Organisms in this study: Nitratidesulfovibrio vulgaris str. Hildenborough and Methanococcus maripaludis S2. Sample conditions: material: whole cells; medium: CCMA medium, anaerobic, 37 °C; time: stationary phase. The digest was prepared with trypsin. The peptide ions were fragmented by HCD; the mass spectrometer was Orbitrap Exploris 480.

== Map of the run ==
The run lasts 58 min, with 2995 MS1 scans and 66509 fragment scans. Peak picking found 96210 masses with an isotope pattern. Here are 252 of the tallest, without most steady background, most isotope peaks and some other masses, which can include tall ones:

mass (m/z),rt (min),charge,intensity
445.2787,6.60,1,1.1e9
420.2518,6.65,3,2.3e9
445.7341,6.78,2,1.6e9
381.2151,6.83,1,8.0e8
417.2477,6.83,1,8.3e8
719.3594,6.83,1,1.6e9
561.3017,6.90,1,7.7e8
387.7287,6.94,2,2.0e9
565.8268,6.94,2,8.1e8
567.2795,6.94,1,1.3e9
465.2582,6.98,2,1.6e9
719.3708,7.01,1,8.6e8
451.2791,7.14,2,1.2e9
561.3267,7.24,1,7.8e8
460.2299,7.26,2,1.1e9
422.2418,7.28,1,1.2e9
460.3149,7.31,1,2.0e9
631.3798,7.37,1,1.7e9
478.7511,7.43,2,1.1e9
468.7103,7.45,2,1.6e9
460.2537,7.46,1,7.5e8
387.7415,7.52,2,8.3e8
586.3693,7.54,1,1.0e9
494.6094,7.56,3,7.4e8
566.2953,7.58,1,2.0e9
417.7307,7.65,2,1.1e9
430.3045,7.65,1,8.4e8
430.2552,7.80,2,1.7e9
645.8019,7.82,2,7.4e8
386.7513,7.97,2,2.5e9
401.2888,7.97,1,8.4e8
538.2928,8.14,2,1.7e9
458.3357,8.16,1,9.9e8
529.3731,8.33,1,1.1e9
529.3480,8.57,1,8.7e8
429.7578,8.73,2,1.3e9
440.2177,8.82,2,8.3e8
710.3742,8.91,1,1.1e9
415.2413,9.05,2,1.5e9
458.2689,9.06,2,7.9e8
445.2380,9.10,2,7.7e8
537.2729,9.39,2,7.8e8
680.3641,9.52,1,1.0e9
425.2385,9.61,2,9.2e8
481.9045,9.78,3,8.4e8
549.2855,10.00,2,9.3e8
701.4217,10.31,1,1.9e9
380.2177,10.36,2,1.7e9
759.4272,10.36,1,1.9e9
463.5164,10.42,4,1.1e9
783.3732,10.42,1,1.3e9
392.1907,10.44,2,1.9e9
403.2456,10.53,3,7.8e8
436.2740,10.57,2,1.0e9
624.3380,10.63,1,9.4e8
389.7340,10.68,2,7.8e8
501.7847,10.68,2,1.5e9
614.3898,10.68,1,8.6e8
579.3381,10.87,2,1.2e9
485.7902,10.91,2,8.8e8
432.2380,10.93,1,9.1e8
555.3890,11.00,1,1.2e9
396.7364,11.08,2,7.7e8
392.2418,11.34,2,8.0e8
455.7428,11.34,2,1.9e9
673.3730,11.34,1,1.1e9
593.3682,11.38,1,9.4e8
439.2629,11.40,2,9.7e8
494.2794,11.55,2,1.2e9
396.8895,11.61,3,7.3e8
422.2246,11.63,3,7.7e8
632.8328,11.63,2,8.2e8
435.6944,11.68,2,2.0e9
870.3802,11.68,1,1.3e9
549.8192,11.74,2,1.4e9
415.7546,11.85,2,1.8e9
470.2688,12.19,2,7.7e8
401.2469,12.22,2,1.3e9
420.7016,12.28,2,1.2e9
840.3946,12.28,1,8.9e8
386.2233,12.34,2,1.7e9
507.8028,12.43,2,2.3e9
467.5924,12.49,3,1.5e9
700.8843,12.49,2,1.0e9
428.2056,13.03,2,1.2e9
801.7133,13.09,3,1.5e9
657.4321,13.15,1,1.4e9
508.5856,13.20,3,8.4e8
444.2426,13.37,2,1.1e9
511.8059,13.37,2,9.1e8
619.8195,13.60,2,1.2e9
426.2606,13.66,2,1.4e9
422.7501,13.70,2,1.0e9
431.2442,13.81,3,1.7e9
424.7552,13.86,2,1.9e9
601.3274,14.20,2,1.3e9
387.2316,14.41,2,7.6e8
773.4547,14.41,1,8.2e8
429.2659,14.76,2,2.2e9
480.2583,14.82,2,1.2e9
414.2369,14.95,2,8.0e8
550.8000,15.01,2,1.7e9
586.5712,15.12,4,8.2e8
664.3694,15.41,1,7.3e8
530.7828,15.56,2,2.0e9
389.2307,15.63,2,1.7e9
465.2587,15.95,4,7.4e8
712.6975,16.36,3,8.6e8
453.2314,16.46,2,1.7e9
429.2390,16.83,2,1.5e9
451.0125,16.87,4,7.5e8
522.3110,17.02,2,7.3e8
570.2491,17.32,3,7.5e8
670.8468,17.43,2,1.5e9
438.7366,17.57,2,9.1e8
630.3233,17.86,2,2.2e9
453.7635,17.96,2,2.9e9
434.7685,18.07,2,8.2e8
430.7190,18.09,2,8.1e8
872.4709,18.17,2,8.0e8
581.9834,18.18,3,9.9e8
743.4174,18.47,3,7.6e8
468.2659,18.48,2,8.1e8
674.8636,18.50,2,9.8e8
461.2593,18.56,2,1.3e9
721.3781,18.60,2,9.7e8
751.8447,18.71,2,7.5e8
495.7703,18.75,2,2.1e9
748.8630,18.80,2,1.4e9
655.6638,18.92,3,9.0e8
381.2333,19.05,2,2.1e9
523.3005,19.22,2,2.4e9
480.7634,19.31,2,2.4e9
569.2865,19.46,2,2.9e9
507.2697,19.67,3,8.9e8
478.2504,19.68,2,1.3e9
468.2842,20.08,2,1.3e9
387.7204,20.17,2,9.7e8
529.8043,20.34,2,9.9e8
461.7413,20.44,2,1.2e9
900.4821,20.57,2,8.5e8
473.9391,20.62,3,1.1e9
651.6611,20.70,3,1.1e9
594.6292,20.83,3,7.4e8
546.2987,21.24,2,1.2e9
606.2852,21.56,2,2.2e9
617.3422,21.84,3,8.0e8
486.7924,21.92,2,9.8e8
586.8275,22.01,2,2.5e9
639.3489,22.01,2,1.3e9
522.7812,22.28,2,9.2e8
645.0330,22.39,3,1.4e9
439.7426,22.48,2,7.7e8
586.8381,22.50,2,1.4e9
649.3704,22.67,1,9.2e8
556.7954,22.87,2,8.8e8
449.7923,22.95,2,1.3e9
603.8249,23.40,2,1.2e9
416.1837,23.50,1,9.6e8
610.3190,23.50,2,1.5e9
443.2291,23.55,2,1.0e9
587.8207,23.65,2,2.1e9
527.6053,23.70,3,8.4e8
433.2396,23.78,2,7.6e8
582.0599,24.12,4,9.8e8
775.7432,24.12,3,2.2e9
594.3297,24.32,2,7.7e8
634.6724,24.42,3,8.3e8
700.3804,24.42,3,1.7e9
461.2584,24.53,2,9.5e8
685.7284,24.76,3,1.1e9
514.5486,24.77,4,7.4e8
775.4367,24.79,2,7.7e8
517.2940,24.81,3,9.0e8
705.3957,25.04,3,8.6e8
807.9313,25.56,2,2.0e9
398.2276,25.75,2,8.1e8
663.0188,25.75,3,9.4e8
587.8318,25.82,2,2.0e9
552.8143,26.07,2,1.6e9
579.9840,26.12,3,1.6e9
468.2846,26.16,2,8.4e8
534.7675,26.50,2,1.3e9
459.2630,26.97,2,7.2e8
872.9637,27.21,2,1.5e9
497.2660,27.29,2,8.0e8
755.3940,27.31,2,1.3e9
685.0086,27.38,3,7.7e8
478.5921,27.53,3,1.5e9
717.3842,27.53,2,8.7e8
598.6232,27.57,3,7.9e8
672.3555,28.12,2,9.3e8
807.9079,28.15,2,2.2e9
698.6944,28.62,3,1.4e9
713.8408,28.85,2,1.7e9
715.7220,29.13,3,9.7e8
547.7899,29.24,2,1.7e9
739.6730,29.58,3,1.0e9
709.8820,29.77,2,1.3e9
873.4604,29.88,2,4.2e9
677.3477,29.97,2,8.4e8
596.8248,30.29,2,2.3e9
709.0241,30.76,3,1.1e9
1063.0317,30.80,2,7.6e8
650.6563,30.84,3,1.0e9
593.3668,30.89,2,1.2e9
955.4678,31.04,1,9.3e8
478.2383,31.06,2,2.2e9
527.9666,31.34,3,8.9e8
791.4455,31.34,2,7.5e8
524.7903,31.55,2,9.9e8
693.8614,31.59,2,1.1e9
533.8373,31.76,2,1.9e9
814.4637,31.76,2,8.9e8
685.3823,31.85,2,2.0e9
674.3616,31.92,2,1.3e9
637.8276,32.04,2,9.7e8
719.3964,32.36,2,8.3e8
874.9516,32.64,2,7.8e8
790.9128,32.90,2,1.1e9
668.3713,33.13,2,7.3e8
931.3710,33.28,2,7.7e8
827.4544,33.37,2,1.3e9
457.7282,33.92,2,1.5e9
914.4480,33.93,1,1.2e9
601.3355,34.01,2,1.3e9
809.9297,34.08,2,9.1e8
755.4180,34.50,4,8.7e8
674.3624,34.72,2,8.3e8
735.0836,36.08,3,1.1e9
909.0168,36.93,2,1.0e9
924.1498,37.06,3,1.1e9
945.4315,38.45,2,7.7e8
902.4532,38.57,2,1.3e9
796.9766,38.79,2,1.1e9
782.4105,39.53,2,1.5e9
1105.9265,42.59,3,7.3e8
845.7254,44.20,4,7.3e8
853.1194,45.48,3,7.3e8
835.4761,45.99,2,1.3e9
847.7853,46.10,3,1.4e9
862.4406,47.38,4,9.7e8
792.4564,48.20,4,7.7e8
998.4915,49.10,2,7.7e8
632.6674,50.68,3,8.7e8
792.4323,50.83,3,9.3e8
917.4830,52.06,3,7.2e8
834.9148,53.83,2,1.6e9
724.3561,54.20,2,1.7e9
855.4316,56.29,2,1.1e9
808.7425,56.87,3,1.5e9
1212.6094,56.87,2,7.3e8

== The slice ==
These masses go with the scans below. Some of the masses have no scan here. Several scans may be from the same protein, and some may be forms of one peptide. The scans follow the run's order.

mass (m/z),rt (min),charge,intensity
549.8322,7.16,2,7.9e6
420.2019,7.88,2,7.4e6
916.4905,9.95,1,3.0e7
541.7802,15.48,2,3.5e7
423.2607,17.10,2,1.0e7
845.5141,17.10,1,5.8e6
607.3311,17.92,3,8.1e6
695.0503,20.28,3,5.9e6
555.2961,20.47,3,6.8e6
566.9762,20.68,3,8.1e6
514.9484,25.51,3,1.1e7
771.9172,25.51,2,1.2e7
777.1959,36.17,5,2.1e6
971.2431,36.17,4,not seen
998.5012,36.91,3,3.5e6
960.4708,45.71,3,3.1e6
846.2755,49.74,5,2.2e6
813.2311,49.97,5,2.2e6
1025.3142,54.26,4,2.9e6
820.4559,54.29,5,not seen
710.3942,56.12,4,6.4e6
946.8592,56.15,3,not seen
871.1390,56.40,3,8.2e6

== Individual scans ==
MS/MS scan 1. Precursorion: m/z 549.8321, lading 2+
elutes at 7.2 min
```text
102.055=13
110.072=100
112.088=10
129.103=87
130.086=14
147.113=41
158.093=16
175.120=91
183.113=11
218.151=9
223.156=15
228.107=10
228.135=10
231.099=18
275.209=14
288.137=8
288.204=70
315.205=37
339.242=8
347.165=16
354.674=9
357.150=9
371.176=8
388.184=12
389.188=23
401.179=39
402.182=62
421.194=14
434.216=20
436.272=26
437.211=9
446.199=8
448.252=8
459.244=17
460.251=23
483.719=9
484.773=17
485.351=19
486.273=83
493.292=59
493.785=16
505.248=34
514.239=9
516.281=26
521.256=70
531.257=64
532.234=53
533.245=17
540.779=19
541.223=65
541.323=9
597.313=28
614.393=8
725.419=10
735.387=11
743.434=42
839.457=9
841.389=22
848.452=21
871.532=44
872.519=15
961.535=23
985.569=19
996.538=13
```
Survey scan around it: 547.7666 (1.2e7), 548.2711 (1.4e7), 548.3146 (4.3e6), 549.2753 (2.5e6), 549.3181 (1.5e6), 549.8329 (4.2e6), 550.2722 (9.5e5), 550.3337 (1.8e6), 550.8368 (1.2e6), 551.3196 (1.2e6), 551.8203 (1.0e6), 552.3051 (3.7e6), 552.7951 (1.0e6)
Sequence: INKEEPLKK
Estimated probability: 0.99
Could also be: -
From: UDP-N-acetylglucosamine 3-dehydrogenase (MMP0352, Q6M0B9, Methanococcus maripaludis)
Fragment ions: 147.113: y1, 275.209: y2, 485.351: y4, 614.393: y5, 743.434: y6, 871.532: y7, 436.272: y7(2+), 985.569: y8, 493.292: y8(2+), 228.135: b2, 129.103: y1-H2O, 130.086: y1-NH3, 725.419: y6-H2O, 484.773: y8-NH3(2+), 541.323: prec-NH3(2+), 102.055: Imm-E

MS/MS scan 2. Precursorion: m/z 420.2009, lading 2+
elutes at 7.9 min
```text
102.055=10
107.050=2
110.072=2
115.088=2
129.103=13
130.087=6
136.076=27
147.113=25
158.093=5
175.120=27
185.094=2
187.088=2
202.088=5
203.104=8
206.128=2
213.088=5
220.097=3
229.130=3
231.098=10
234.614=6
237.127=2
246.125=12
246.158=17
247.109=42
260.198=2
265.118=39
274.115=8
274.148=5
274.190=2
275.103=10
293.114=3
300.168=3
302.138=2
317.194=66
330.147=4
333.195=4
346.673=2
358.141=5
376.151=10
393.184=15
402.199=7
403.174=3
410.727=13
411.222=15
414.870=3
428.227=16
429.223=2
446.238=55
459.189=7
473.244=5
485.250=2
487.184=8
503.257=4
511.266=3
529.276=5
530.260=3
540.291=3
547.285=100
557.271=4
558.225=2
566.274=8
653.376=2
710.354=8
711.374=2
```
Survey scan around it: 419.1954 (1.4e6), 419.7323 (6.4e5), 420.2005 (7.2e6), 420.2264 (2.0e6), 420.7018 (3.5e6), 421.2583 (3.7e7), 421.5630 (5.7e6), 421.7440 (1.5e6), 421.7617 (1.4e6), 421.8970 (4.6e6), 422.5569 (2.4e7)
Sequence: EYTEAAR
Estimated probability: 0.99
Could also be: -
From: Tetratricopeptide repeat protein (DVU_2614, Q728I9, Nitratidesulfovibrio vulgaris)
Fragment ions: 175.120: y1, 246.158: y2, 317.194: y3, 446.238: y4, 547.285: y5, 274.148: y5(2+), 710.354: y6, 293.114: b2, 158.093: y1-NH3, 229.130: y2-NH3, 300.168: y3-NH3, 428.227: y4-H2O, 529.276: y5-H2O, 530.260: y5-NH3, 346.673: y6-H2O(2+), 275.103: b2-H2O, 376.151: b3-H2O, 102.055: a1, 265.118: a2, 203.104: internal TE-CO, 213.088: internal TE-H2O, 231.098: internal TE, 302.138: internal TEA, 136.076: Imm-Y

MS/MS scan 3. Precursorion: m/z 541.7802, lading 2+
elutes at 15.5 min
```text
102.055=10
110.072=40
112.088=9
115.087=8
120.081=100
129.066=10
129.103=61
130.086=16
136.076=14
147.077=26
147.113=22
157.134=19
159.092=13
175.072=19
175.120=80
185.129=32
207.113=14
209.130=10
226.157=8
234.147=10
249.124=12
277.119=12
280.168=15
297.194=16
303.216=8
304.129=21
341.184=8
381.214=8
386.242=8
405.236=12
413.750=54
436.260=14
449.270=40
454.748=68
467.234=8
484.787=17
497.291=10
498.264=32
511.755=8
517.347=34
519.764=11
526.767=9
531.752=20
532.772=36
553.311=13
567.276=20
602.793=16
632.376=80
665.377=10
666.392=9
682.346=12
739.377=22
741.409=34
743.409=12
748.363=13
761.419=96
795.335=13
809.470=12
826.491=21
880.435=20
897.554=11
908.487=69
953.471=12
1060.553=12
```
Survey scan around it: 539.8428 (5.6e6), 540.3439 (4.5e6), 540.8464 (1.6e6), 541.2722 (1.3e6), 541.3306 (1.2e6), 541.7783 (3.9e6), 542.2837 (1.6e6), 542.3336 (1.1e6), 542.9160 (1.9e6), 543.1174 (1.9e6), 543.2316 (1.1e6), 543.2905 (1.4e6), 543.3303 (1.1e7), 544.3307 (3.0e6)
Sequence: SSFEDTLKR
Estimated probability: 0.99
Could also be: -
From: Tetratricopeptide repeat protein (DVU_2614, Q728I9, Nitratidesulfovibrio vulgaris)
Fragment ions: 175.120: y1, 303.216: y2, 517.347: y4, 632.376: y5, 761.419: y6, 381.214: y6(2+), 908.487: y7, 454.748: y7(2+), 498.264: y8(2+), 175.072: b2, 743.409: y6-H2O, 304.129: b3-H2O, 147.077: a2, 532.772: prec-H2O(2+), 249.124: internal FE-CO, 277.119: internal FE, 102.055: Imm-E, 112.088: Imm-R-NH3, 120.081: Imm-F

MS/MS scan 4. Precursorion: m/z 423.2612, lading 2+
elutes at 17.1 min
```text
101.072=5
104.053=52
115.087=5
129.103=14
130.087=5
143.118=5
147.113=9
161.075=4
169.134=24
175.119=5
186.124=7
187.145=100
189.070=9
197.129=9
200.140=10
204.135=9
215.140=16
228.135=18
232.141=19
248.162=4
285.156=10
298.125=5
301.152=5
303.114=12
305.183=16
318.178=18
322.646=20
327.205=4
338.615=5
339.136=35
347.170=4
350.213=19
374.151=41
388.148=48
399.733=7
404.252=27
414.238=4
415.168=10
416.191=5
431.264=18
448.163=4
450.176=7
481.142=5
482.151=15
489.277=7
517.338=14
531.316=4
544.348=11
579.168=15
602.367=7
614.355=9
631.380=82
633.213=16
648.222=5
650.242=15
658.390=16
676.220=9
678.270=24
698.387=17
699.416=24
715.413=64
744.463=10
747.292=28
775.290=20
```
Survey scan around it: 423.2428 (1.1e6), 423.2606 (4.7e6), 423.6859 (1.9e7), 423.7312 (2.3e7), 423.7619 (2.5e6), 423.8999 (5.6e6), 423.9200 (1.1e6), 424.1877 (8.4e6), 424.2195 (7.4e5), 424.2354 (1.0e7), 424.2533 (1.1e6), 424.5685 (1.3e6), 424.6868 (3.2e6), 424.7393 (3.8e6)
Sequence: TLNIVGTK
Estimated probability: 0.99
Could also be: -
From: UDP-N-acetylglucosamine 3-dehydrogenase (MMP0352, Q6M0B9, Methanococcus maripaludis)
Fragment ions: 147.113: y1, 248.162: y2, 305.183: y3, 404.252: y4, 517.338: y5, 631.380: y6, 744.463: y7, 215.140: b2, 129.103: y1-H2O, 130.087: y1-NH3, 614.355: y6-NH3, 197.129: b2-H2O, 187.145: a2, 327.205: internal NIV

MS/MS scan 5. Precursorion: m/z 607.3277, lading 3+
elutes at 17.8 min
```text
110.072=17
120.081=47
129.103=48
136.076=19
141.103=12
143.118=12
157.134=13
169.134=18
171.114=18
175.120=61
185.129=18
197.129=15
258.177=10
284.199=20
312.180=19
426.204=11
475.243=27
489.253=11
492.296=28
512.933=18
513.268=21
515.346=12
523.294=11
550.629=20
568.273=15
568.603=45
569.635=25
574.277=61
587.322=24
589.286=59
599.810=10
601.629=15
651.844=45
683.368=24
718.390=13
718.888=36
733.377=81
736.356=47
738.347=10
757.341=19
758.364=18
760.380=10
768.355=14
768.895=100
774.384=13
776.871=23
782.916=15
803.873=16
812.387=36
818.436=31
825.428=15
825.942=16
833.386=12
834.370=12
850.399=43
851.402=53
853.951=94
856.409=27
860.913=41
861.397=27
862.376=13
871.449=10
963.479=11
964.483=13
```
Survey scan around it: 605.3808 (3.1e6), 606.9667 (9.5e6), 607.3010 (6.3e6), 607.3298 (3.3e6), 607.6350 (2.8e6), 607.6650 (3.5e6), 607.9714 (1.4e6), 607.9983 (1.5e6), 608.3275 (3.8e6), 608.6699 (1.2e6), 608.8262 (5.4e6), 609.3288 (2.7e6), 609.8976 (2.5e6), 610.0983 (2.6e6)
Sequence: LGLAYEQKGETDLARR
Estimated probability: 0.99
Could also be: -
From: Tetratricopeptide repeat protein (DVU_2614, Q728I9, Nitratidesulfovibrio vulgaris)
Fragment ions: 175.120: y1, 515.346: y4, 258.177: y4(2+), 523.294: y9(2+), 587.322: y10(2+), 651.844: y11(2+), 733.377: y12(2+), 768.895: y13(2+), 512.933: y13(3+), 825.428: y14(2+), 550.629: y14(3+), 853.951: y15(2+), 569.635: y15(3+), 171.114: b2, 284.199: b3, 760.380: y13-NH3(2+), 143.118: a2, 136.076: Imm-Y, 513.268: y13(3+) M+1
Apparently also in the isolation window: VPAKDESELNFNYHR (3+, m/z 606.97): 197.129: b2, 312.180: y2, 475.243: y3, 589.286: y4, 736.356: y5, 850.399: y6, 856.409: b8, 963.479: y7

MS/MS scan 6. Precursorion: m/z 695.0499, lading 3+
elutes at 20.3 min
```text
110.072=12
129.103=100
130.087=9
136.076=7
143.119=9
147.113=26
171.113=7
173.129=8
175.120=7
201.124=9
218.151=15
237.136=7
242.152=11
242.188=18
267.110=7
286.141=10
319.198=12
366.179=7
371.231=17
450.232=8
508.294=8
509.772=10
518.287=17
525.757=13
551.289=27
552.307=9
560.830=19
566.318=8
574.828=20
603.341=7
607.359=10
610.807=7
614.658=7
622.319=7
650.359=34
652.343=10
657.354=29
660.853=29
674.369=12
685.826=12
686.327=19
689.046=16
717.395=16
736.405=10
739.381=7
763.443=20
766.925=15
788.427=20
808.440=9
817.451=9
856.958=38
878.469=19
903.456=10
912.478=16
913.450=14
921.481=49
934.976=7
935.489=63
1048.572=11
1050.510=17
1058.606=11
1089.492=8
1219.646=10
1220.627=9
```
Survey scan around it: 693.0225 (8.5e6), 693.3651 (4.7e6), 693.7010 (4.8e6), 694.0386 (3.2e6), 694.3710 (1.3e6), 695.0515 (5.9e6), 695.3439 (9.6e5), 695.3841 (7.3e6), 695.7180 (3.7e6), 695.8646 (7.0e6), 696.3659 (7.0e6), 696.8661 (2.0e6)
Sequence: LKEHVEKGNLGDIVTMTAK
Estimated probability: 0.99
Could also be: -
From: UDP-N-acetylglucosamine 3-dehydrogenase (MMP0352, Q6M0B9, Methanococcus maripaludis)
Fragment ions: 147.113: y1, 218.151: y2, 319.198: y3, 551.289: y5, 650.359: y6, 763.443: y7, 878.469: y8, 935.489: y9, 1048.572: y10, 1219.646: y12, 674.369: y13(2+), 788.427: y15(2+), 856.958: y16(2+), 921.481: y17(2+), 614.658: y17(3+), 657.354: y18(3+), 242.188: b2, 371.231: b3, 508.294: b4, 607.359: b5, 736.405: b6, 518.287: b9(2+), 574.828: b10(2+), 603.341: b11(2+), 660.853: b12(2+), 717.395: b13(2+), 766.925: b14(2+), 817.451: b15(2+), 129.103: y1-H2O, 130.087: y1-NH3, 201.124: y2-NH3, 912.478: y17-H2O(2+), 509.772: b9-NH3(2+), 566.318: b10-NH3(2+), 652.343: b12-NH3(2+), 808.440: b15-H2O(2+), 689.046: prec-H2O(3+), 143.119: internal LG-CO, 171.113: internal LG, 237.136: internal HV, 267.110: internal EH, 286.141: internal LGD, 366.179: internal EHV, 110.072: Imm-H

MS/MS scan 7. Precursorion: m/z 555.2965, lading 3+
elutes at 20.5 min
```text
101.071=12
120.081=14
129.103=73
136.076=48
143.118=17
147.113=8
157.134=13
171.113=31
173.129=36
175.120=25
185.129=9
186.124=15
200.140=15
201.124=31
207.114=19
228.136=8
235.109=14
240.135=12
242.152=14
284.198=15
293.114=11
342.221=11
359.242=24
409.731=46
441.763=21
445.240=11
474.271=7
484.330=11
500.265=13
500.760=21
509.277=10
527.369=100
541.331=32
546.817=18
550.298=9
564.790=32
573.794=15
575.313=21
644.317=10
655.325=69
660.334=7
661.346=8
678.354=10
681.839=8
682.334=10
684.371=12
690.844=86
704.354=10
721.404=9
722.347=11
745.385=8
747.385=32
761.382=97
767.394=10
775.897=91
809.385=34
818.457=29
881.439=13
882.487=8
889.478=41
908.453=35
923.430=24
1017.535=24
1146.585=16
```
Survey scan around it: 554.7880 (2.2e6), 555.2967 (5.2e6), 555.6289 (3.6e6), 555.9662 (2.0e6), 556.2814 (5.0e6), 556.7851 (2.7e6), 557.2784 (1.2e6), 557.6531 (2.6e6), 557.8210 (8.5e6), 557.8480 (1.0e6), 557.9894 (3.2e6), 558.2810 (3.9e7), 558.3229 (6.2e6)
Against scan 5, this peptide measures about 156.09 Da lighter. The peaks in common include scan 5's b2, b3 and y1. Shifted by that mass, divided by the ion's charge: that scan's y9(2+) to 445.240 (y8(2+) here), y10(2+) to 509.277 (y9(2+) here), y11(2+) to 573.794 (y10(2+) here), y12(2+) to 655.325 (y11(2+) here), y13(2+) to 690.844 (y12(2+) here).
Sequence: LGLAYEQKGETDLAR
Estimated probability: 0.99
Could also be: -
From: Tetratricopeptide repeat protein (DVU_2614, Q728I9, Nitratidesulfovibrio vulgaris)
Fragment ions: 175.120: y1, 359.242: y3, 474.271: y4, 575.313: y5, 704.354: y6, 761.382: y7, 889.478: y8, 445.240: y8(2+), 1017.535: y9, 509.277: y9(2+), 1146.585: y10, 573.794: y10(2+), 655.325: y11(2+), 690.844: y12(2+), 747.385: y13(2+), 775.897: y14(2+), 171.113: b2, 284.198: b3, 745.385: b14(2+), 500.265: y9-H2O(2+), 500.760: y9-NH3(2+), 564.790: y10-H2O(2+), 681.839: y12-H2O(2+), 682.334: y12-NH3(2+), 644.317: b12-H2O(2+), 143.118: a2, 157.134: internal LA-CO, 185.129: internal LA, 186.124: internal KG, 207.114: internal AY-CO, 235.109: internal AY, 242.152: internal GLA, 293.114: internal YE, 101.071: Imm-Q, 136.076: Imm-Y

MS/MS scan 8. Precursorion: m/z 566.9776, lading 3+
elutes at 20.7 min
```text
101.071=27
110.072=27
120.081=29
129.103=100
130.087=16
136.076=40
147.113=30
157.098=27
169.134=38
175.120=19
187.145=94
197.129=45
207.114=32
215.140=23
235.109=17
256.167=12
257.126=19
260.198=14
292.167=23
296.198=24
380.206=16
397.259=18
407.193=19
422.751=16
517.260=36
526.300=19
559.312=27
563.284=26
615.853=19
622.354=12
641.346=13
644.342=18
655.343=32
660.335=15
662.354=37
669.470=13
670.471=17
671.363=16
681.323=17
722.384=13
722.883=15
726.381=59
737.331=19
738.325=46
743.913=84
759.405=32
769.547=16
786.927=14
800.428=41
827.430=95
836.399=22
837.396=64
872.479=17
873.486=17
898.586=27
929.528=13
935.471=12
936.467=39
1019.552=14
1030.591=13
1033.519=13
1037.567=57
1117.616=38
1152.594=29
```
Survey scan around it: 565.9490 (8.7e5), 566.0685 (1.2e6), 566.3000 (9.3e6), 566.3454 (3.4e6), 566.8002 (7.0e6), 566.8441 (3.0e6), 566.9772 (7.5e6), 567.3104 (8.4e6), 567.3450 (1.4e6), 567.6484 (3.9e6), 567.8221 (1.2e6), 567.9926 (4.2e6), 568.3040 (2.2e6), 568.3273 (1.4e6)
Sequence: VGVYKDPLTAEEHLK
Estimated probability: 0.99
Could also be: -
From: Tetratricopeptide repeat protein (DVU_2614, Q728I9, Nitratidesulfovibrio vulgaris)
Fragment ions: 147.113: y1, 260.198: y2, 397.259: y3, 526.300: y4, 655.343: y5, 726.381: y6, 827.430: y7, 1037.567: y9, 1152.594: y10, 722.384: y12(2+), 800.428: y14(2+), 157.098: b2, 256.167: b3, 662.354: b6, 759.405: b7, 380.206: b7(2+), 130.087: y1-NH3, 1019.552: y9-H2O, 644.342: b6-H2O, 129.103: a2, 187.145: internal LT-CO, 197.129: internal LT-H2O, 215.140: internal LT, 292.167: internal YK, 407.193: internal YKD, 110.072: Imm-H, 136.076: Imm-Y, 722.883: y12(2+) M+1

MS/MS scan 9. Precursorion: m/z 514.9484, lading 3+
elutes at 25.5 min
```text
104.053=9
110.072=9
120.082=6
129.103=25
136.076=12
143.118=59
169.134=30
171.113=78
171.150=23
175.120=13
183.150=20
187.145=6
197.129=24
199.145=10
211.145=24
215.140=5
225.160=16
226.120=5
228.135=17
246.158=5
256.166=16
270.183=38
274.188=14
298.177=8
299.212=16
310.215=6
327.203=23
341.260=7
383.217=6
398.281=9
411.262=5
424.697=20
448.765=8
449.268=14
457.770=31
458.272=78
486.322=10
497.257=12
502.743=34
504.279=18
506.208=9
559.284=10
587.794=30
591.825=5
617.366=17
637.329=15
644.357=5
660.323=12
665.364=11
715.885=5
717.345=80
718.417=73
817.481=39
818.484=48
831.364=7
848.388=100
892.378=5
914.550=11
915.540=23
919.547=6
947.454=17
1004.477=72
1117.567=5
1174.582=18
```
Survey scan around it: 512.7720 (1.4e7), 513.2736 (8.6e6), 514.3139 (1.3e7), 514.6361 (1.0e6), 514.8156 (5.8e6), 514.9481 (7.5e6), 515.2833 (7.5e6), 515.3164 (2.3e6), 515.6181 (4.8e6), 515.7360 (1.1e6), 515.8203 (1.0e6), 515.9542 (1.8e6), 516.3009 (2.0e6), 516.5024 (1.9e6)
Sequence: VAVVGIGVMGYNHAR
Estimated probability: 0.99
Could also be: -
From: UDP-N-acetylglucosamine 3-dehydrogenase (MMP0352, Q6M0B9, Methanococcus maripaludis)
Fragment ions: 175.120: y1, 246.158: y2, 383.217: y3, 497.257: y4, 660.323: y5, 717.345: y6, 848.388: y7, 424.697: y7(2+), 947.454: y8, 1004.477: y9, 502.743: y9(2+), 1117.567: y10, 559.284: y10(2+), 1174.582: y11, 587.794: y11(2+), 637.329: y12(2+), 171.113: b2, 270.183: b3, 831.364: y7-NH3, 143.118: a2, 171.150: internal VV-CO, 199.145: internal VV, 228.135: internal GIG, 256.166: internal VVG, 327.203: internal AVVG, 104.053: Imm-M, 110.072: Imm-H, 136.076: Imm-Y
Apparently also in the isolation window: LPVTLTEVR (2+, m/z 514.31): 211.145: b2, 274.188: y2, 310.215: b3, 411.262: b4, 504.279: y4, 617.366: y5, 718.417: y6, 817.481: y7

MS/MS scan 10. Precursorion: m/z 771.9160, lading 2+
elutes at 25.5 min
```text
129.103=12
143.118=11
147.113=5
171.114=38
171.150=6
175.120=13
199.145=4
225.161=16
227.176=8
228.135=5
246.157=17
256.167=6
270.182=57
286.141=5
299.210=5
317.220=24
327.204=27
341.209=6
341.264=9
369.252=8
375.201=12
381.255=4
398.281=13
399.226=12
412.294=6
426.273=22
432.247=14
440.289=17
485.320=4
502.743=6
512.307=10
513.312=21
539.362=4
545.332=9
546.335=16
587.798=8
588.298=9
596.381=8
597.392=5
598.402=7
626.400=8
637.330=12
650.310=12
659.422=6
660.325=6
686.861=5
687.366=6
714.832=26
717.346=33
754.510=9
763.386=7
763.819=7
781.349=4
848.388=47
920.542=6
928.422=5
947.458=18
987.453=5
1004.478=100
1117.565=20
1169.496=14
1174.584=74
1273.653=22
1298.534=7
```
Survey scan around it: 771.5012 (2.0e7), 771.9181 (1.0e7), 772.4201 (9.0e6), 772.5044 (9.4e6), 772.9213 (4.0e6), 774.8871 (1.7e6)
The same neutral mass as scan 9, at another charge and at about the same time. Shared peaks include that scan's y7, y8, y9, y9(2+), y10, y11, y11(2+) and y12(2+).
Sequence: VAVVGIGVMGYNHAR
Estimated probability: 0.99
Could also be: -
From: UDP-N-acetylglucosamine 3-dehydrogenase (MMP0352, Q6M0B9, Methanococcus maripaludis)
Fragment ions: 175.120: y1, 246.157: y2, 660.325: y5, 717.346: y6, 848.388: y7, 947.458: y8, 1004.478: y9, 502.743: y9(2+), 1117.565: y10, 1174.584: y11, 587.798: y11(2+), 1273.653: y12, 637.330: y12(2+), 686.861: y13(2+), 171.114: b2, 270.182: b3, 369.252: b4, 426.273: b5, 539.362: b6, 596.381: b7, 987.453: y9-NH3, 143.118: a2, 398.281: a5, 171.150: internal VV-CO, 199.145: internal VV, 228.135: internal GIG, 256.167: internal VVG, 327.204: internal AVVG, 588.298: y11(2+) M+1, 687.366: y13(2+) M+1

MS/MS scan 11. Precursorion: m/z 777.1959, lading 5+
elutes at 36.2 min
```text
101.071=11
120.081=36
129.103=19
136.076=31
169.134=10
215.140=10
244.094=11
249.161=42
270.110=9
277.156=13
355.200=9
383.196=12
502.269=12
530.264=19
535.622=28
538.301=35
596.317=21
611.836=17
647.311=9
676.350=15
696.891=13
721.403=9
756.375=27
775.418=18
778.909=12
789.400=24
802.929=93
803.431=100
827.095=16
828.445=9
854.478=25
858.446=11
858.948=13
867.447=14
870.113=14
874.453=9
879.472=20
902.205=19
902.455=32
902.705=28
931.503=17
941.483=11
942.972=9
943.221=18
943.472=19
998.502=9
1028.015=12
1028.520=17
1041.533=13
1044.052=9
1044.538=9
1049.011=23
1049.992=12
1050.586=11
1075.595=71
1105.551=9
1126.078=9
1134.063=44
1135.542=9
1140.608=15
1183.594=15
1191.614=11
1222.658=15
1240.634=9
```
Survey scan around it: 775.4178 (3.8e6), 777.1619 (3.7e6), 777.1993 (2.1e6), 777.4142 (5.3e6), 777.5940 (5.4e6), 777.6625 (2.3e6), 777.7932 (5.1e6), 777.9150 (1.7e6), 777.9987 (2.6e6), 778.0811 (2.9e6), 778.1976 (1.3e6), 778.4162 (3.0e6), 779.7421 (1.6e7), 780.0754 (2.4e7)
Sequence: IYNELQKDGNVELVGLSDMNKDRLNEVSEEFGVK
Estimated probability: 0.60
Could also be: -
From: UDP-N-acetylglucosamine 3-dehydrogenase (MMP0352, Q6M0B9, Methanococcus maripaludis), if the peptide is right
Fragment ions: 1049.011: y18(2+), 1105.551: y19(2+), 1134.063: y20(2+), 756.375: y20(3+), 1183.594: y21(2+), 789.400: y21(3+), 827.095: y22(3+), 870.113: y23(3+), 998.502: y27(3+), 277.156: b2, 129.103: y1-H2O, 249.161: a2, 101.071: Imm-Q, 120.081: Imm-F, 136.076: Imm-Y

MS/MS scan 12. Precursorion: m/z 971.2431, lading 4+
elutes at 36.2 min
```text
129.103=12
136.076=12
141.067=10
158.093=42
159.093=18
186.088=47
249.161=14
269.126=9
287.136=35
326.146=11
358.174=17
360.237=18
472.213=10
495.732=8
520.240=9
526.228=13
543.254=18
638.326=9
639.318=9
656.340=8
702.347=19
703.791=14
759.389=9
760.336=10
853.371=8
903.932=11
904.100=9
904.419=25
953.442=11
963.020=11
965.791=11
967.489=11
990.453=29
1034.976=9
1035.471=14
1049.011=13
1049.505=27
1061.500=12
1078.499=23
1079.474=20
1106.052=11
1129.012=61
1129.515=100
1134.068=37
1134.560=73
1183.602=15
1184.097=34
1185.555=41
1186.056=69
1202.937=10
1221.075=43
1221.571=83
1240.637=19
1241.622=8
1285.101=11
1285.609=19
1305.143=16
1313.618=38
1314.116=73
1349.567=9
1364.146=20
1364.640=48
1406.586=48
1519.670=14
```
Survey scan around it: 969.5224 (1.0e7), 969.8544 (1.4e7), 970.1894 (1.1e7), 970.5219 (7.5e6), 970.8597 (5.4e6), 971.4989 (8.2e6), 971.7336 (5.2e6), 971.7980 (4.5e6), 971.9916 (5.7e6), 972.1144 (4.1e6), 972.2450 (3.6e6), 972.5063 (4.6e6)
Sequence: IYNELQKDGNVELVGLSDMNKDRLNEVSEEFGVK
Estimated probability: 0.60
Could also be: -
From: UDP-N-acetylglucosamine 3-dehydrogenase (MMP0352, Q6M0B9, Methanococcus maripaludis), if the peptide is right
Fragment ions: 1049.011: y18(2+), 1134.068: y20(2+), 1183.602: y21(2+), 520.240: b4, 702.347: b12(2+), 129.103: y1-H2O, 249.161: a2, 136.076: Imm-Y, 1049.505: y18(2+) M+1, 1184.097: y21(2+) M+1

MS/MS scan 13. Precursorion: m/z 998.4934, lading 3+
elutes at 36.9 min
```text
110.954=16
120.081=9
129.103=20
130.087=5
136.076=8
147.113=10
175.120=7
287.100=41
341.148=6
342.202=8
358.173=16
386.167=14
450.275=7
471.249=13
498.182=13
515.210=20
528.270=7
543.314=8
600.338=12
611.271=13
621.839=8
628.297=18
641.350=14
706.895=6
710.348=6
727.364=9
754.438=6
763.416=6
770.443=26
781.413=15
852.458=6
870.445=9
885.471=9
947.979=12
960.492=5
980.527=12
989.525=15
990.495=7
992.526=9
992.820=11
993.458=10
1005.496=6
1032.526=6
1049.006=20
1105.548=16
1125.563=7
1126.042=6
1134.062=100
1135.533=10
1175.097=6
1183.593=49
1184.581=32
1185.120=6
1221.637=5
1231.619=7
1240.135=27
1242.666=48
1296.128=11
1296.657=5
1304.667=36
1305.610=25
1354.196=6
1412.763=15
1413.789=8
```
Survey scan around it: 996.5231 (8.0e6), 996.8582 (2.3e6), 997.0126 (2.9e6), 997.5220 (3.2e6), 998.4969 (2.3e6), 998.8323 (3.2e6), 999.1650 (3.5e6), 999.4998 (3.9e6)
Sequence: DGNVELVGLSDMNKDRLNEVSEEFGVK
Estimated probability: 0.90
Could also be: -
From: UDP-N-acetylglucosamine 3-dehydrogenase (MMP0352, Q6M0B9, Methanococcus maripaludis)
Fragment ions: 147.113: y1, 450.275: y4, 947.979: y16(2+), 1005.496: y17(2+), 1049.006: y18(2+), 1105.548: y19(2+), 1134.062: y20(2+), 1183.593: y21(2+), 1240.135: y22(2+), 1304.667: y23(2+), 1354.196: y24(2+), 287.100: b3, 386.167: b4, 515.210: b5, 628.297: b6, 727.364: b7, 129.103: y1-H2O, 130.087: y1-NH3, 1125.563: y20-NH3(2+), 1175.097: y21-NH3(2+), 1231.619: y22-NH3(2+), 1296.128: y23-NH3(2+), 498.182: b5-NH3, 611.271: b6-NH3, 710.348: b7-NH3, 358.173: a4, 992.820: prec-NH3(3+), 342.202: internal VEL, 120.081: Imm-F

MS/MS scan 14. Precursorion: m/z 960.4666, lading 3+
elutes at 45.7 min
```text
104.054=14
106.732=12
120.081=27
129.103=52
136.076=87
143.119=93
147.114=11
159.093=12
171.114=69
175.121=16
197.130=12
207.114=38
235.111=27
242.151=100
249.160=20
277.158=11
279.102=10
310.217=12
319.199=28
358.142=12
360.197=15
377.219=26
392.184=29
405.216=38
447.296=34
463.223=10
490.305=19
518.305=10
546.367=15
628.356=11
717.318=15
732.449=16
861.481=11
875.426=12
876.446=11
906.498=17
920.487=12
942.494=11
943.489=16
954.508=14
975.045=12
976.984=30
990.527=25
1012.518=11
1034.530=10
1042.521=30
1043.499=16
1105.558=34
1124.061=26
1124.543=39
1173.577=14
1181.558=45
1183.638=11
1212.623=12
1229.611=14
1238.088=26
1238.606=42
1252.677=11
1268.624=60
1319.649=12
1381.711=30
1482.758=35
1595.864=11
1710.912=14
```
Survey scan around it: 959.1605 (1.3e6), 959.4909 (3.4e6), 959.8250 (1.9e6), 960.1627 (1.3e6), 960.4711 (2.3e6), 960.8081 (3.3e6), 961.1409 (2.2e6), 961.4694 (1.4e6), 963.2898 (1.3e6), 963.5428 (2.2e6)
Sequence: GIAYLDYMNQDLTLYDEEWVKTAK
Estimated probability: 0.99
Could also be: -
From: UDP-N-acetylglucosamine 3-dehydrogenase (MMP0352, Q6M0B9, Methanococcus maripaludis)
Fragment ions: 147.114: y1, 319.199: y3, 447.296: y4, 546.367: y5, 732.449: y6, 861.481: y7, 990.527: y8, 1105.558: y9, 1268.624: y10, 1381.711: y11, 1482.758: y12, 976.984: y16(2+), 1042.521: y17(2+), 1181.558: y19(2+), 1238.088: y20(2+), 171.114: b2, 242.151: b3, 405.216: b4, 518.305: b5, 129.103: y1-H2O, 143.119: a2, 377.219: a4, 490.305: a5, 207.114: internal AY-CO, 235.111: internal AY, 249.160: internal YL-CO, 277.158: internal YL, 279.102: internal DY, 392.184: internal YLD, 463.223: internal AYLD, 104.054: Imm-M, 136.076: Imm-Y, 159.093: Imm-W

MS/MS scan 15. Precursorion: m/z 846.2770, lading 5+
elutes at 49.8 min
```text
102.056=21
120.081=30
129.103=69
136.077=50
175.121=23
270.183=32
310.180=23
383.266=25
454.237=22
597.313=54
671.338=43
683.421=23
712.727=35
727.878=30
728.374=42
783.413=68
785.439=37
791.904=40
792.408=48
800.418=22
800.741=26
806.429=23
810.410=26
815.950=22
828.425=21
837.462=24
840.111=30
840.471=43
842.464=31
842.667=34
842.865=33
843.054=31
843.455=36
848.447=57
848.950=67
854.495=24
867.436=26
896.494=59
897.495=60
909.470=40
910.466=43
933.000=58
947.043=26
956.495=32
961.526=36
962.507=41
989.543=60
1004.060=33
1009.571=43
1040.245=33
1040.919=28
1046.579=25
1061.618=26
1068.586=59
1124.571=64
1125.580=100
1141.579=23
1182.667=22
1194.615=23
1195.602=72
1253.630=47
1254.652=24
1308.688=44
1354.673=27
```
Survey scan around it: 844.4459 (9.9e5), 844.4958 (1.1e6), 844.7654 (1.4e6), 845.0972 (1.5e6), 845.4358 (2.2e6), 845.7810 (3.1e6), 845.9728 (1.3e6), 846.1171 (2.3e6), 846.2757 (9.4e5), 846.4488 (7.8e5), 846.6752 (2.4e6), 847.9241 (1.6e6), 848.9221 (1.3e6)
Sequence: KGISVLIEKPIADTIENANEIIAEAEKNNVILSVGHVER picked at isotope +1
Estimated probability: 0.90
Could also be: -
From: UDP-N-acetylglucosamine 3-dehydrogenase (MMP0352, Q6M0B9, Methanococcus maripaludis)
Fragment ions: 175.121: y1, 597.313: y5, 783.413: y7, 896.494: y8, 1009.571: y9, 897.495: y16(2+), 933.000: y17(2+), 989.543: y18(2+), 854.495: b16(2+), 947.043: b18(2+), 1004.060: b19(2+), 1068.586: b20(2+), 712.727: b20(3+), 1040.245: b29(3+), 1194.615: y22-NH3(2+), 842.464: prec-H2O(5+), 842.667: prec-NH3(5+), 102.056: Imm-E, 842.865: prec-NH3(5+) M+1

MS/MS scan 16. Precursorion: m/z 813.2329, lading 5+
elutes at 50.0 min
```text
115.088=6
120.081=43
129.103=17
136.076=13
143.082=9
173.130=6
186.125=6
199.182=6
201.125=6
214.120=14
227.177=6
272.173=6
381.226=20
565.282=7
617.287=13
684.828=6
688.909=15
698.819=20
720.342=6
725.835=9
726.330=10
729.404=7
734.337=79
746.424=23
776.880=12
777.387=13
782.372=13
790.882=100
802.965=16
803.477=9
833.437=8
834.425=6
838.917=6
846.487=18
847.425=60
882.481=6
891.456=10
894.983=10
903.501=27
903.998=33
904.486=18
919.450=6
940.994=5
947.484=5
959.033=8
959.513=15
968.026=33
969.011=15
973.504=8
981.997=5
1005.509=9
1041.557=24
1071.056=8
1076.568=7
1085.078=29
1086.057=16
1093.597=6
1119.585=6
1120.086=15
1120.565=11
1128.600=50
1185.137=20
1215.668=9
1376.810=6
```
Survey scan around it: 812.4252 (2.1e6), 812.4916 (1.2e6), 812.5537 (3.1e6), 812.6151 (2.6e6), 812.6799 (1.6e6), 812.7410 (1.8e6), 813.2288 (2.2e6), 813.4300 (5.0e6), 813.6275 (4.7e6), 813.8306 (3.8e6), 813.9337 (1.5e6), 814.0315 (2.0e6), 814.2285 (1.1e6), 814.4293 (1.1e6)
Sequence: NVKHPNNNAEDYALIISSFENSIDGIIEVNRLTPHK
Estimated probability: 0.90
Could also be: -
From: UDP-N-acetylglucosamine 3-dehydrogenase (MMP0352, Q6M0B9, Methanococcus maripaludis)
Fragment ions: 381.226: y3, 1376.810: y12, 688.909: y12(2+), 746.424: y13(2+), 802.965: y14(2+), 846.487: y15(2+), 903.501: y16(2+), 968.026: y17(2+), 1041.557: y18(2+), 1085.078: y19(2+), 1128.600: y20(2+), 1185.137: y21(2+), 214.120: b2, 617.287: b11(2+), 698.819: b12(2+), 734.337: b13(2+), 790.882: b14(2+), 847.425: b15(2+), 565.282: b15(3+), 947.484: b17(2+), 129.103: y1-H2O, 894.983: y16-NH3(2+), 959.033: y17-H2O(2+), 959.513: y17-NH3(2+), 1076.568: y19-NH3(2+), 1119.585: y20-H2O(2+), 1120.086: y20-NH3(2+), 725.835: b13-NH3(2+), 782.372: b14-NH3(2+), 838.917: b15-NH3(2+), 981.997: b18-H2O(2+), 186.125: a2, 173.130: internal IS-CO, 199.182: internal LI-CO, 201.125: internal IS, 227.177: internal LI, 120.081: Imm-F, 136.076: Imm-Y, 903.998: y16(2+) M+1

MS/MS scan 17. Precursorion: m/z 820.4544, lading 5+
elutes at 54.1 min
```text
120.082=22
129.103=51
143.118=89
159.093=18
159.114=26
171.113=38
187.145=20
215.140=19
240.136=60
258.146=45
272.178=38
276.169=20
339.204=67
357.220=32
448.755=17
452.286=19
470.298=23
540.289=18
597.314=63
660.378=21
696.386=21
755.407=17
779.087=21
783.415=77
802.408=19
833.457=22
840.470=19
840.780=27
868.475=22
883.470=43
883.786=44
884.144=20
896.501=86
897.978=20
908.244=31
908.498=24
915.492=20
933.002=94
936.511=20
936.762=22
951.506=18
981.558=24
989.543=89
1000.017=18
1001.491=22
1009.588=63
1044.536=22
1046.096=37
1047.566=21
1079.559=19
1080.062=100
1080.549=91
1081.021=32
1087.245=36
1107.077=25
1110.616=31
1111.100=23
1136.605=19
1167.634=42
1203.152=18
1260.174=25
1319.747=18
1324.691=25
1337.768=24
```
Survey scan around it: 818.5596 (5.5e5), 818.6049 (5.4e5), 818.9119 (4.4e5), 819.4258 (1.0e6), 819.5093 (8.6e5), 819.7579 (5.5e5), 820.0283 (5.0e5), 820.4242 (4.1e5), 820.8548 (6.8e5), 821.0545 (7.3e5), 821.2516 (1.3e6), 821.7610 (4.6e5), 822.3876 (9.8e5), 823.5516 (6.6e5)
Sequence: GISVLIEKPIADTIENANEIIAEAEKNNVILSVGHVER
Estimated probability: 0.99
Could also be: -
From: UDP-N-acetylglucosamine 3-dehydrogenase (MMP0352, Q6M0B9, Methanococcus maripaludis)
Fragment ions: 540.289: y4, 597.314: y5, 696.386: y6, 783.415: y7, 896.501: y8, 448.755: y8(2+), 1009.588: y9, 933.002: y17(2+), 989.543: y18(2+), 1046.096: y19(2+), 1110.616: y20(2+), 1167.634: y21(2+), 1203.152: y22(2+), 1260.174: y23(2+), 1324.691: y24(2+), 883.470: y24(3+), 171.113: b2, 258.146: b3, 357.220: b4, 470.298: b5, 1337.768: b13, 240.136: b3-H2O, 339.204: b4-H2O, 452.286: b5-H2O, 1319.747: b13-H2O, 660.378: b13-H2O(2+), 143.118: a2, 187.145: internal TI-CO, 215.140: internal TI

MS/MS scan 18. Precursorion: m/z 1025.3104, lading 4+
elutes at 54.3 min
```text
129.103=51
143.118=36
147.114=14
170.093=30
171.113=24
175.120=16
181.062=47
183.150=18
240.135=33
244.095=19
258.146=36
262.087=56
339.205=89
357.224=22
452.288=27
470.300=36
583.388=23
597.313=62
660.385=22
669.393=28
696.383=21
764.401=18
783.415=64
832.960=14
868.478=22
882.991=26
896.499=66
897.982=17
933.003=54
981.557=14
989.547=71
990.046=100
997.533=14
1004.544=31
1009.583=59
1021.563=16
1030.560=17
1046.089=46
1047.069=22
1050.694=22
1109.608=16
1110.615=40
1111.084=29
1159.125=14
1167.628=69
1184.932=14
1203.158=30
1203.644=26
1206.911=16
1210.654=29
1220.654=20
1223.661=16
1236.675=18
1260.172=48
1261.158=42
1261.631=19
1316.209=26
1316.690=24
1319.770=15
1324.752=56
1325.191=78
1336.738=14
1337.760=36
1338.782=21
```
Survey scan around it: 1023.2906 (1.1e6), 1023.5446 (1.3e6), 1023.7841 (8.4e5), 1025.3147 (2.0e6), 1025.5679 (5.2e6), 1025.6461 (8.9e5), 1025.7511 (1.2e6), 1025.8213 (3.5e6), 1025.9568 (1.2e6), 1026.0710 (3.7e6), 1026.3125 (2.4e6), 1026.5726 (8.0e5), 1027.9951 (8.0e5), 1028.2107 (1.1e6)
The same neutral mass as scan 17, at another charge and at about the same time. The peaks in common include that scan's y9, y17(2+), y18(2+), y19(2+), y20(2+), y21(2+), y22(2+) and y23(2+).
Sequence: GISVLIEKPIADTIENANEIIAEAEKNNVILSVGHVER
Estimated probability: 0.99
Could also be: -
From: UDP-N-acetylglucosamine 3-dehydrogenase (MMP0352, Q6M0B9, Methanococcus maripaludis)
Fragment ions: 175.120: y1, 597.313: y5, 696.383: y6, 783.415: y7, 896.499: y8, 1009.583: y9, 1336.738: y12, 832.960: y15(2+), 933.003: y17(2+), 989.547: y18(2+), 1046.089: y19(2+), 1110.615: y20(2+), 1167.628: y21(2+), 1203.158: y22(2+), 1260.172: y23(2+), 171.113: b2, 258.146: b3, 470.300: b5, 583.388: b6, 1337.760: b13, 669.393: b13(2+), 882.991: b17(2+), 1004.544: b19(2+), 997.533: b28(3+), 1030.560: b29(3+), 1159.125: y21-NH3(2+), 240.135: b3-H2O, 339.205: b4-H2O, 452.288: b5-H2O, 1319.770: b13-H2O, 660.385: b13-H2O(2+), 143.118: a2, 244.095: internal EN, 990.046: y18(2+) M+1

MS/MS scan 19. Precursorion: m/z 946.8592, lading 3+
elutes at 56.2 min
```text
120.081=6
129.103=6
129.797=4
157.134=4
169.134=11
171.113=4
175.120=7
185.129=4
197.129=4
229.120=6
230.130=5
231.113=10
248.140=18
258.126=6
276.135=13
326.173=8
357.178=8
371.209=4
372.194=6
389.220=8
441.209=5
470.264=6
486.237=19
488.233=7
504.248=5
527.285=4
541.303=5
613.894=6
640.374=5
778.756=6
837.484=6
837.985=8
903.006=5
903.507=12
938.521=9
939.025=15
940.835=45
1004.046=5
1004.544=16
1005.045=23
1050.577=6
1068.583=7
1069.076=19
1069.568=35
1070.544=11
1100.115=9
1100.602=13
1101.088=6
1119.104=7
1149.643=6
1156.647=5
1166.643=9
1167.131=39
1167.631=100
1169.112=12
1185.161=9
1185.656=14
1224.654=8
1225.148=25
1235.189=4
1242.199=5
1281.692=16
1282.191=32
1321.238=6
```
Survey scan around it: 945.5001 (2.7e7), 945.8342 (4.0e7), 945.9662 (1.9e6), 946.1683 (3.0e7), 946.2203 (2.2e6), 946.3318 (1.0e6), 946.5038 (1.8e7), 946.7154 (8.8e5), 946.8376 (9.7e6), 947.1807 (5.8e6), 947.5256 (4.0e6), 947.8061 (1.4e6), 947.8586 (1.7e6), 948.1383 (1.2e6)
Sequence: IADAGVILDLAVHDIDVMAFLANSKVK
Estimated probability: 0.60
Could also be: -
From: UDP-N-acetylglucosamine 3-dehydrogenase (MMP0352, Q6M0B9, Methanococcus maripaludis), if the peptide is right
Fragment ions: 1100.115: y20(2+), 1156.647: y21(2+), 185.129: b2, 527.285: b6, 640.374: b7, 129.103: y1-H2O, 1224.654: b24-NH3(2+), 157.134: a2, 120.081: Imm-F

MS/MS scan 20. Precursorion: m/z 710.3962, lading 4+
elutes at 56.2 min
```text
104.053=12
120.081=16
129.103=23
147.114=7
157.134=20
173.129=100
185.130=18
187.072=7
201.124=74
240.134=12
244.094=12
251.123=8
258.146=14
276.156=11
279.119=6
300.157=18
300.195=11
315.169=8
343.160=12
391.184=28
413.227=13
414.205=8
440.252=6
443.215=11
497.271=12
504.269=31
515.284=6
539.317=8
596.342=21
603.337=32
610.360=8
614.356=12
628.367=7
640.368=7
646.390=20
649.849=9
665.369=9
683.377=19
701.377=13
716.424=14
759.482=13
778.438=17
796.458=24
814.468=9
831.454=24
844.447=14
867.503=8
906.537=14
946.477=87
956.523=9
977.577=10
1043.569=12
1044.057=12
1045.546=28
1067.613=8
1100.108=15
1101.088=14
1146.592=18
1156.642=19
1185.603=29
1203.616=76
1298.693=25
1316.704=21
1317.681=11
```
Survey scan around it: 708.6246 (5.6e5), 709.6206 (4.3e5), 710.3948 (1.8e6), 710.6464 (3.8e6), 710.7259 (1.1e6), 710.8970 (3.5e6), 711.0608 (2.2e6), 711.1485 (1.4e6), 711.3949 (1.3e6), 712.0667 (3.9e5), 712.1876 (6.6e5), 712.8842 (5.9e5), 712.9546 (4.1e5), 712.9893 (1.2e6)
Sequence: IADAGVILDLAVHDIDVMAFLANSKVK
Estimated probability: 0.90
Could also be: -
From: UDP-N-acetylglucosamine 3-dehydrogenase (MMP0352, Q6M0B9, Methanococcus maripaludis)
Fragment ions: 147.114: y1, 646.390: y6, 759.482: y7, 906.537: y8, 977.577: y9, 844.447: y15(2+), 1043.569: y19(2+), 1100.108: y20(2+), 1156.642: y21(2+), 185.130: b2, 300.157: b3, 640.368: b7, 129.103: y1-H2O, 628.367: y6-H2O, 157.134: a2, 104.053: Imm-M, 120.081: Imm-F

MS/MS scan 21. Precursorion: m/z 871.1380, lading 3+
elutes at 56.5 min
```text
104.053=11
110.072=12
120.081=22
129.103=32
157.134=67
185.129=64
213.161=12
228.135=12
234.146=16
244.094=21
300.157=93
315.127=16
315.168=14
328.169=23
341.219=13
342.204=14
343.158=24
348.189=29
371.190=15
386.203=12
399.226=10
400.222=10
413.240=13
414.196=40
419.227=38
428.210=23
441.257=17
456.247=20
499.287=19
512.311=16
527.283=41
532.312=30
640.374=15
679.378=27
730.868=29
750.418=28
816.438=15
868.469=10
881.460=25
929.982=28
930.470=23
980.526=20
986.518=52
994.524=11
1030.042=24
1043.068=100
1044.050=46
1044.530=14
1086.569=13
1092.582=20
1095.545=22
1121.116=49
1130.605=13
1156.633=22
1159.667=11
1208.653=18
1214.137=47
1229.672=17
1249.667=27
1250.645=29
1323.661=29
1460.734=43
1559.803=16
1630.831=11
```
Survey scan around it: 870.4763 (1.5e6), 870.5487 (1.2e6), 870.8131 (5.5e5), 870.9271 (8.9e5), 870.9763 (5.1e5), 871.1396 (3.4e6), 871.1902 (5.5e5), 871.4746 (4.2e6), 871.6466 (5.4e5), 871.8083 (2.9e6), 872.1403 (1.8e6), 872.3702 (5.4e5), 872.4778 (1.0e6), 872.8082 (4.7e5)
Compared with scan 20, the neutral mass is about 227.16 Da lighter. The peaks in common include that scan's b2, b3 and b7. Shifted by that mass, divided by the ion's charge: scan 20's y6 to 419.227 (y4 here), y7 to 532.312 (y5 here), y8 to 679.378 (y6 here), y9 to 750.418 (y7 here), y15(2+) to 730.868 (y13(2+) here).
Sequence: IADAGVILDLAVHDIDVMAFLANSK
Estimated probability: 0.99
Could also be: -
From: UDP-N-acetylglucosamine 3-dehydrogenase (MMP0352, Q6M0B9, Methanococcus maripaludis)
Fragment ions: 234.146: y2, 348.189: y3, 419.227: y4, 532.312: y5, 679.378: y6, 750.418: y7, 881.460: y8, 980.526: y9, 1095.545: y10, 1208.653: y11, 1323.661: y12, 1460.734: y13, 730.868: y13(2+), 1559.803: y14, 1630.831: y15, 929.982: y17(2+), 986.518: y18(2+), 1043.068: y19(2+), 1092.582: y20(2+), 1121.116: y21(2+), 1156.633: y22(2+), 1214.137: y23(2+), 1249.667: y24(2+), 185.129: b2, 300.157: b3, 371.190: b4, 428.210: b5, 527.283: b6, 640.374: b7, 868.469: b9, 816.438: b16(2+), 129.103: y1-H2O, 157.134: a2, 400.222: a5, 499.287: a6, 213.161: internal VI, 228.135: internal AGV, 244.094: internal DAG, 341.219: internal AGVI, 342.204: internal ILD, 386.203: internal LANS, 399.226: internal DLAV, 413.240: internal LDLA, 104.053: Imm-M, 110.072: Imm-H, 120.081: Imm-F

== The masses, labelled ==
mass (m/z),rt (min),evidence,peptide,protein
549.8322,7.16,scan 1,INKEEPLKK,MMP0352
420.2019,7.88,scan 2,EYTEAAR,Tetratricopeptide repeat protein (Q728I9)
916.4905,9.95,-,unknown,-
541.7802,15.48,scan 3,SSFEDTLKR,Tetratricopeptide repeat protein (Q728I9)
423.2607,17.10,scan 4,TLNIVGTK,MMP0352
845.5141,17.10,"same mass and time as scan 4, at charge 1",TLNIVGTK,MMP0352
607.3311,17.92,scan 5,LGLAYEQKGETDLARR,Tetratricopeptide repeat protein (Q728I9)
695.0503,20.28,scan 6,LKEHVEKGNLGDIVTMTAK,MMP0352
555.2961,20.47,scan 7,LGLAYEQKGETDLAR,Tetratricopeptide repeat protein (Q728I9)
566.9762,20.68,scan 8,VGVYKDPLTAEEHLK,Tetratricopeptide repeat protein (Q728I9)
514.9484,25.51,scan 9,VAVVGIGVMGYNHAR,MMP0352
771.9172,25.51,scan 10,VAVVGIGVMGYNHAR,MMP0352
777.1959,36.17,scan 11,IYNELQKDGNVELVGLSDMNKDRLNEVSEEFGVK (uncertain),"MMP0352, if the peptide is right"
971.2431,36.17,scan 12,IYNELQKDGNVELVGLSDMNKDRLNEVSEEFGVK (uncertain),"MMP0352, if the peptide is right"
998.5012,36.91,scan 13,DGNVELVGLSDMNKDRLNEVSEEFGVK,MMP0352
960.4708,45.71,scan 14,GIAYLDYMNQDLTLYDEEWVKTAK,MMP0352
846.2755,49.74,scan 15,KGISVLIEKPIADTIENANEIIAEAEKNNVILSVGHVER picked at isotope +1,MMP0352
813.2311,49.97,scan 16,NVKHPNNNAEDYALIISSFENSIDGIIEVNRLTPHK,MMP0352
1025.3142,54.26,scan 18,GISVLIEKPIADTIENANEIIAEAEKNNVILSVGHVER,MMP0352
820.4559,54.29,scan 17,GISVLIEKPIADTIENANEIIAEAEKNNVILSVGHVER,MMP0352
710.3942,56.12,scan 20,IADAGVILDLAVHDIDVMAFLANSKVK,MMP0352
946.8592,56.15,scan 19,IADAGVILDLAVHDIDVMAFLANSKVK (uncertain),"MMP0352, if the peptide is right"
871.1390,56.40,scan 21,IADAGVILDLAVHDIDVMAFLANSK,MMP0352

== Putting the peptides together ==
- Scans 1, 4, 6, 9, 10, 13, 14, 15, 16, 17, 18, 20 and 21: 11 peptides of UDP-N-acetylglucosamine 3-dehydrogenase (MMP0352, Q6M0B9, Methanococcus maripaludis). These scans cover residues 4-18, 26-52, 87-125, 133-151, 160-186, 194-229 and 232-272 of its 311 residues. Scans 11, 12 and 19 may belong here too.
- Scans 2, 3, 5, 7 and 8: 5 peptides of Tetratricopeptide repeat protein (DVU_2614, Q728I9, Nitratidesulfovibrio vulgaris). These scans cover residues 81-118 and 192-200 of its 205 residues.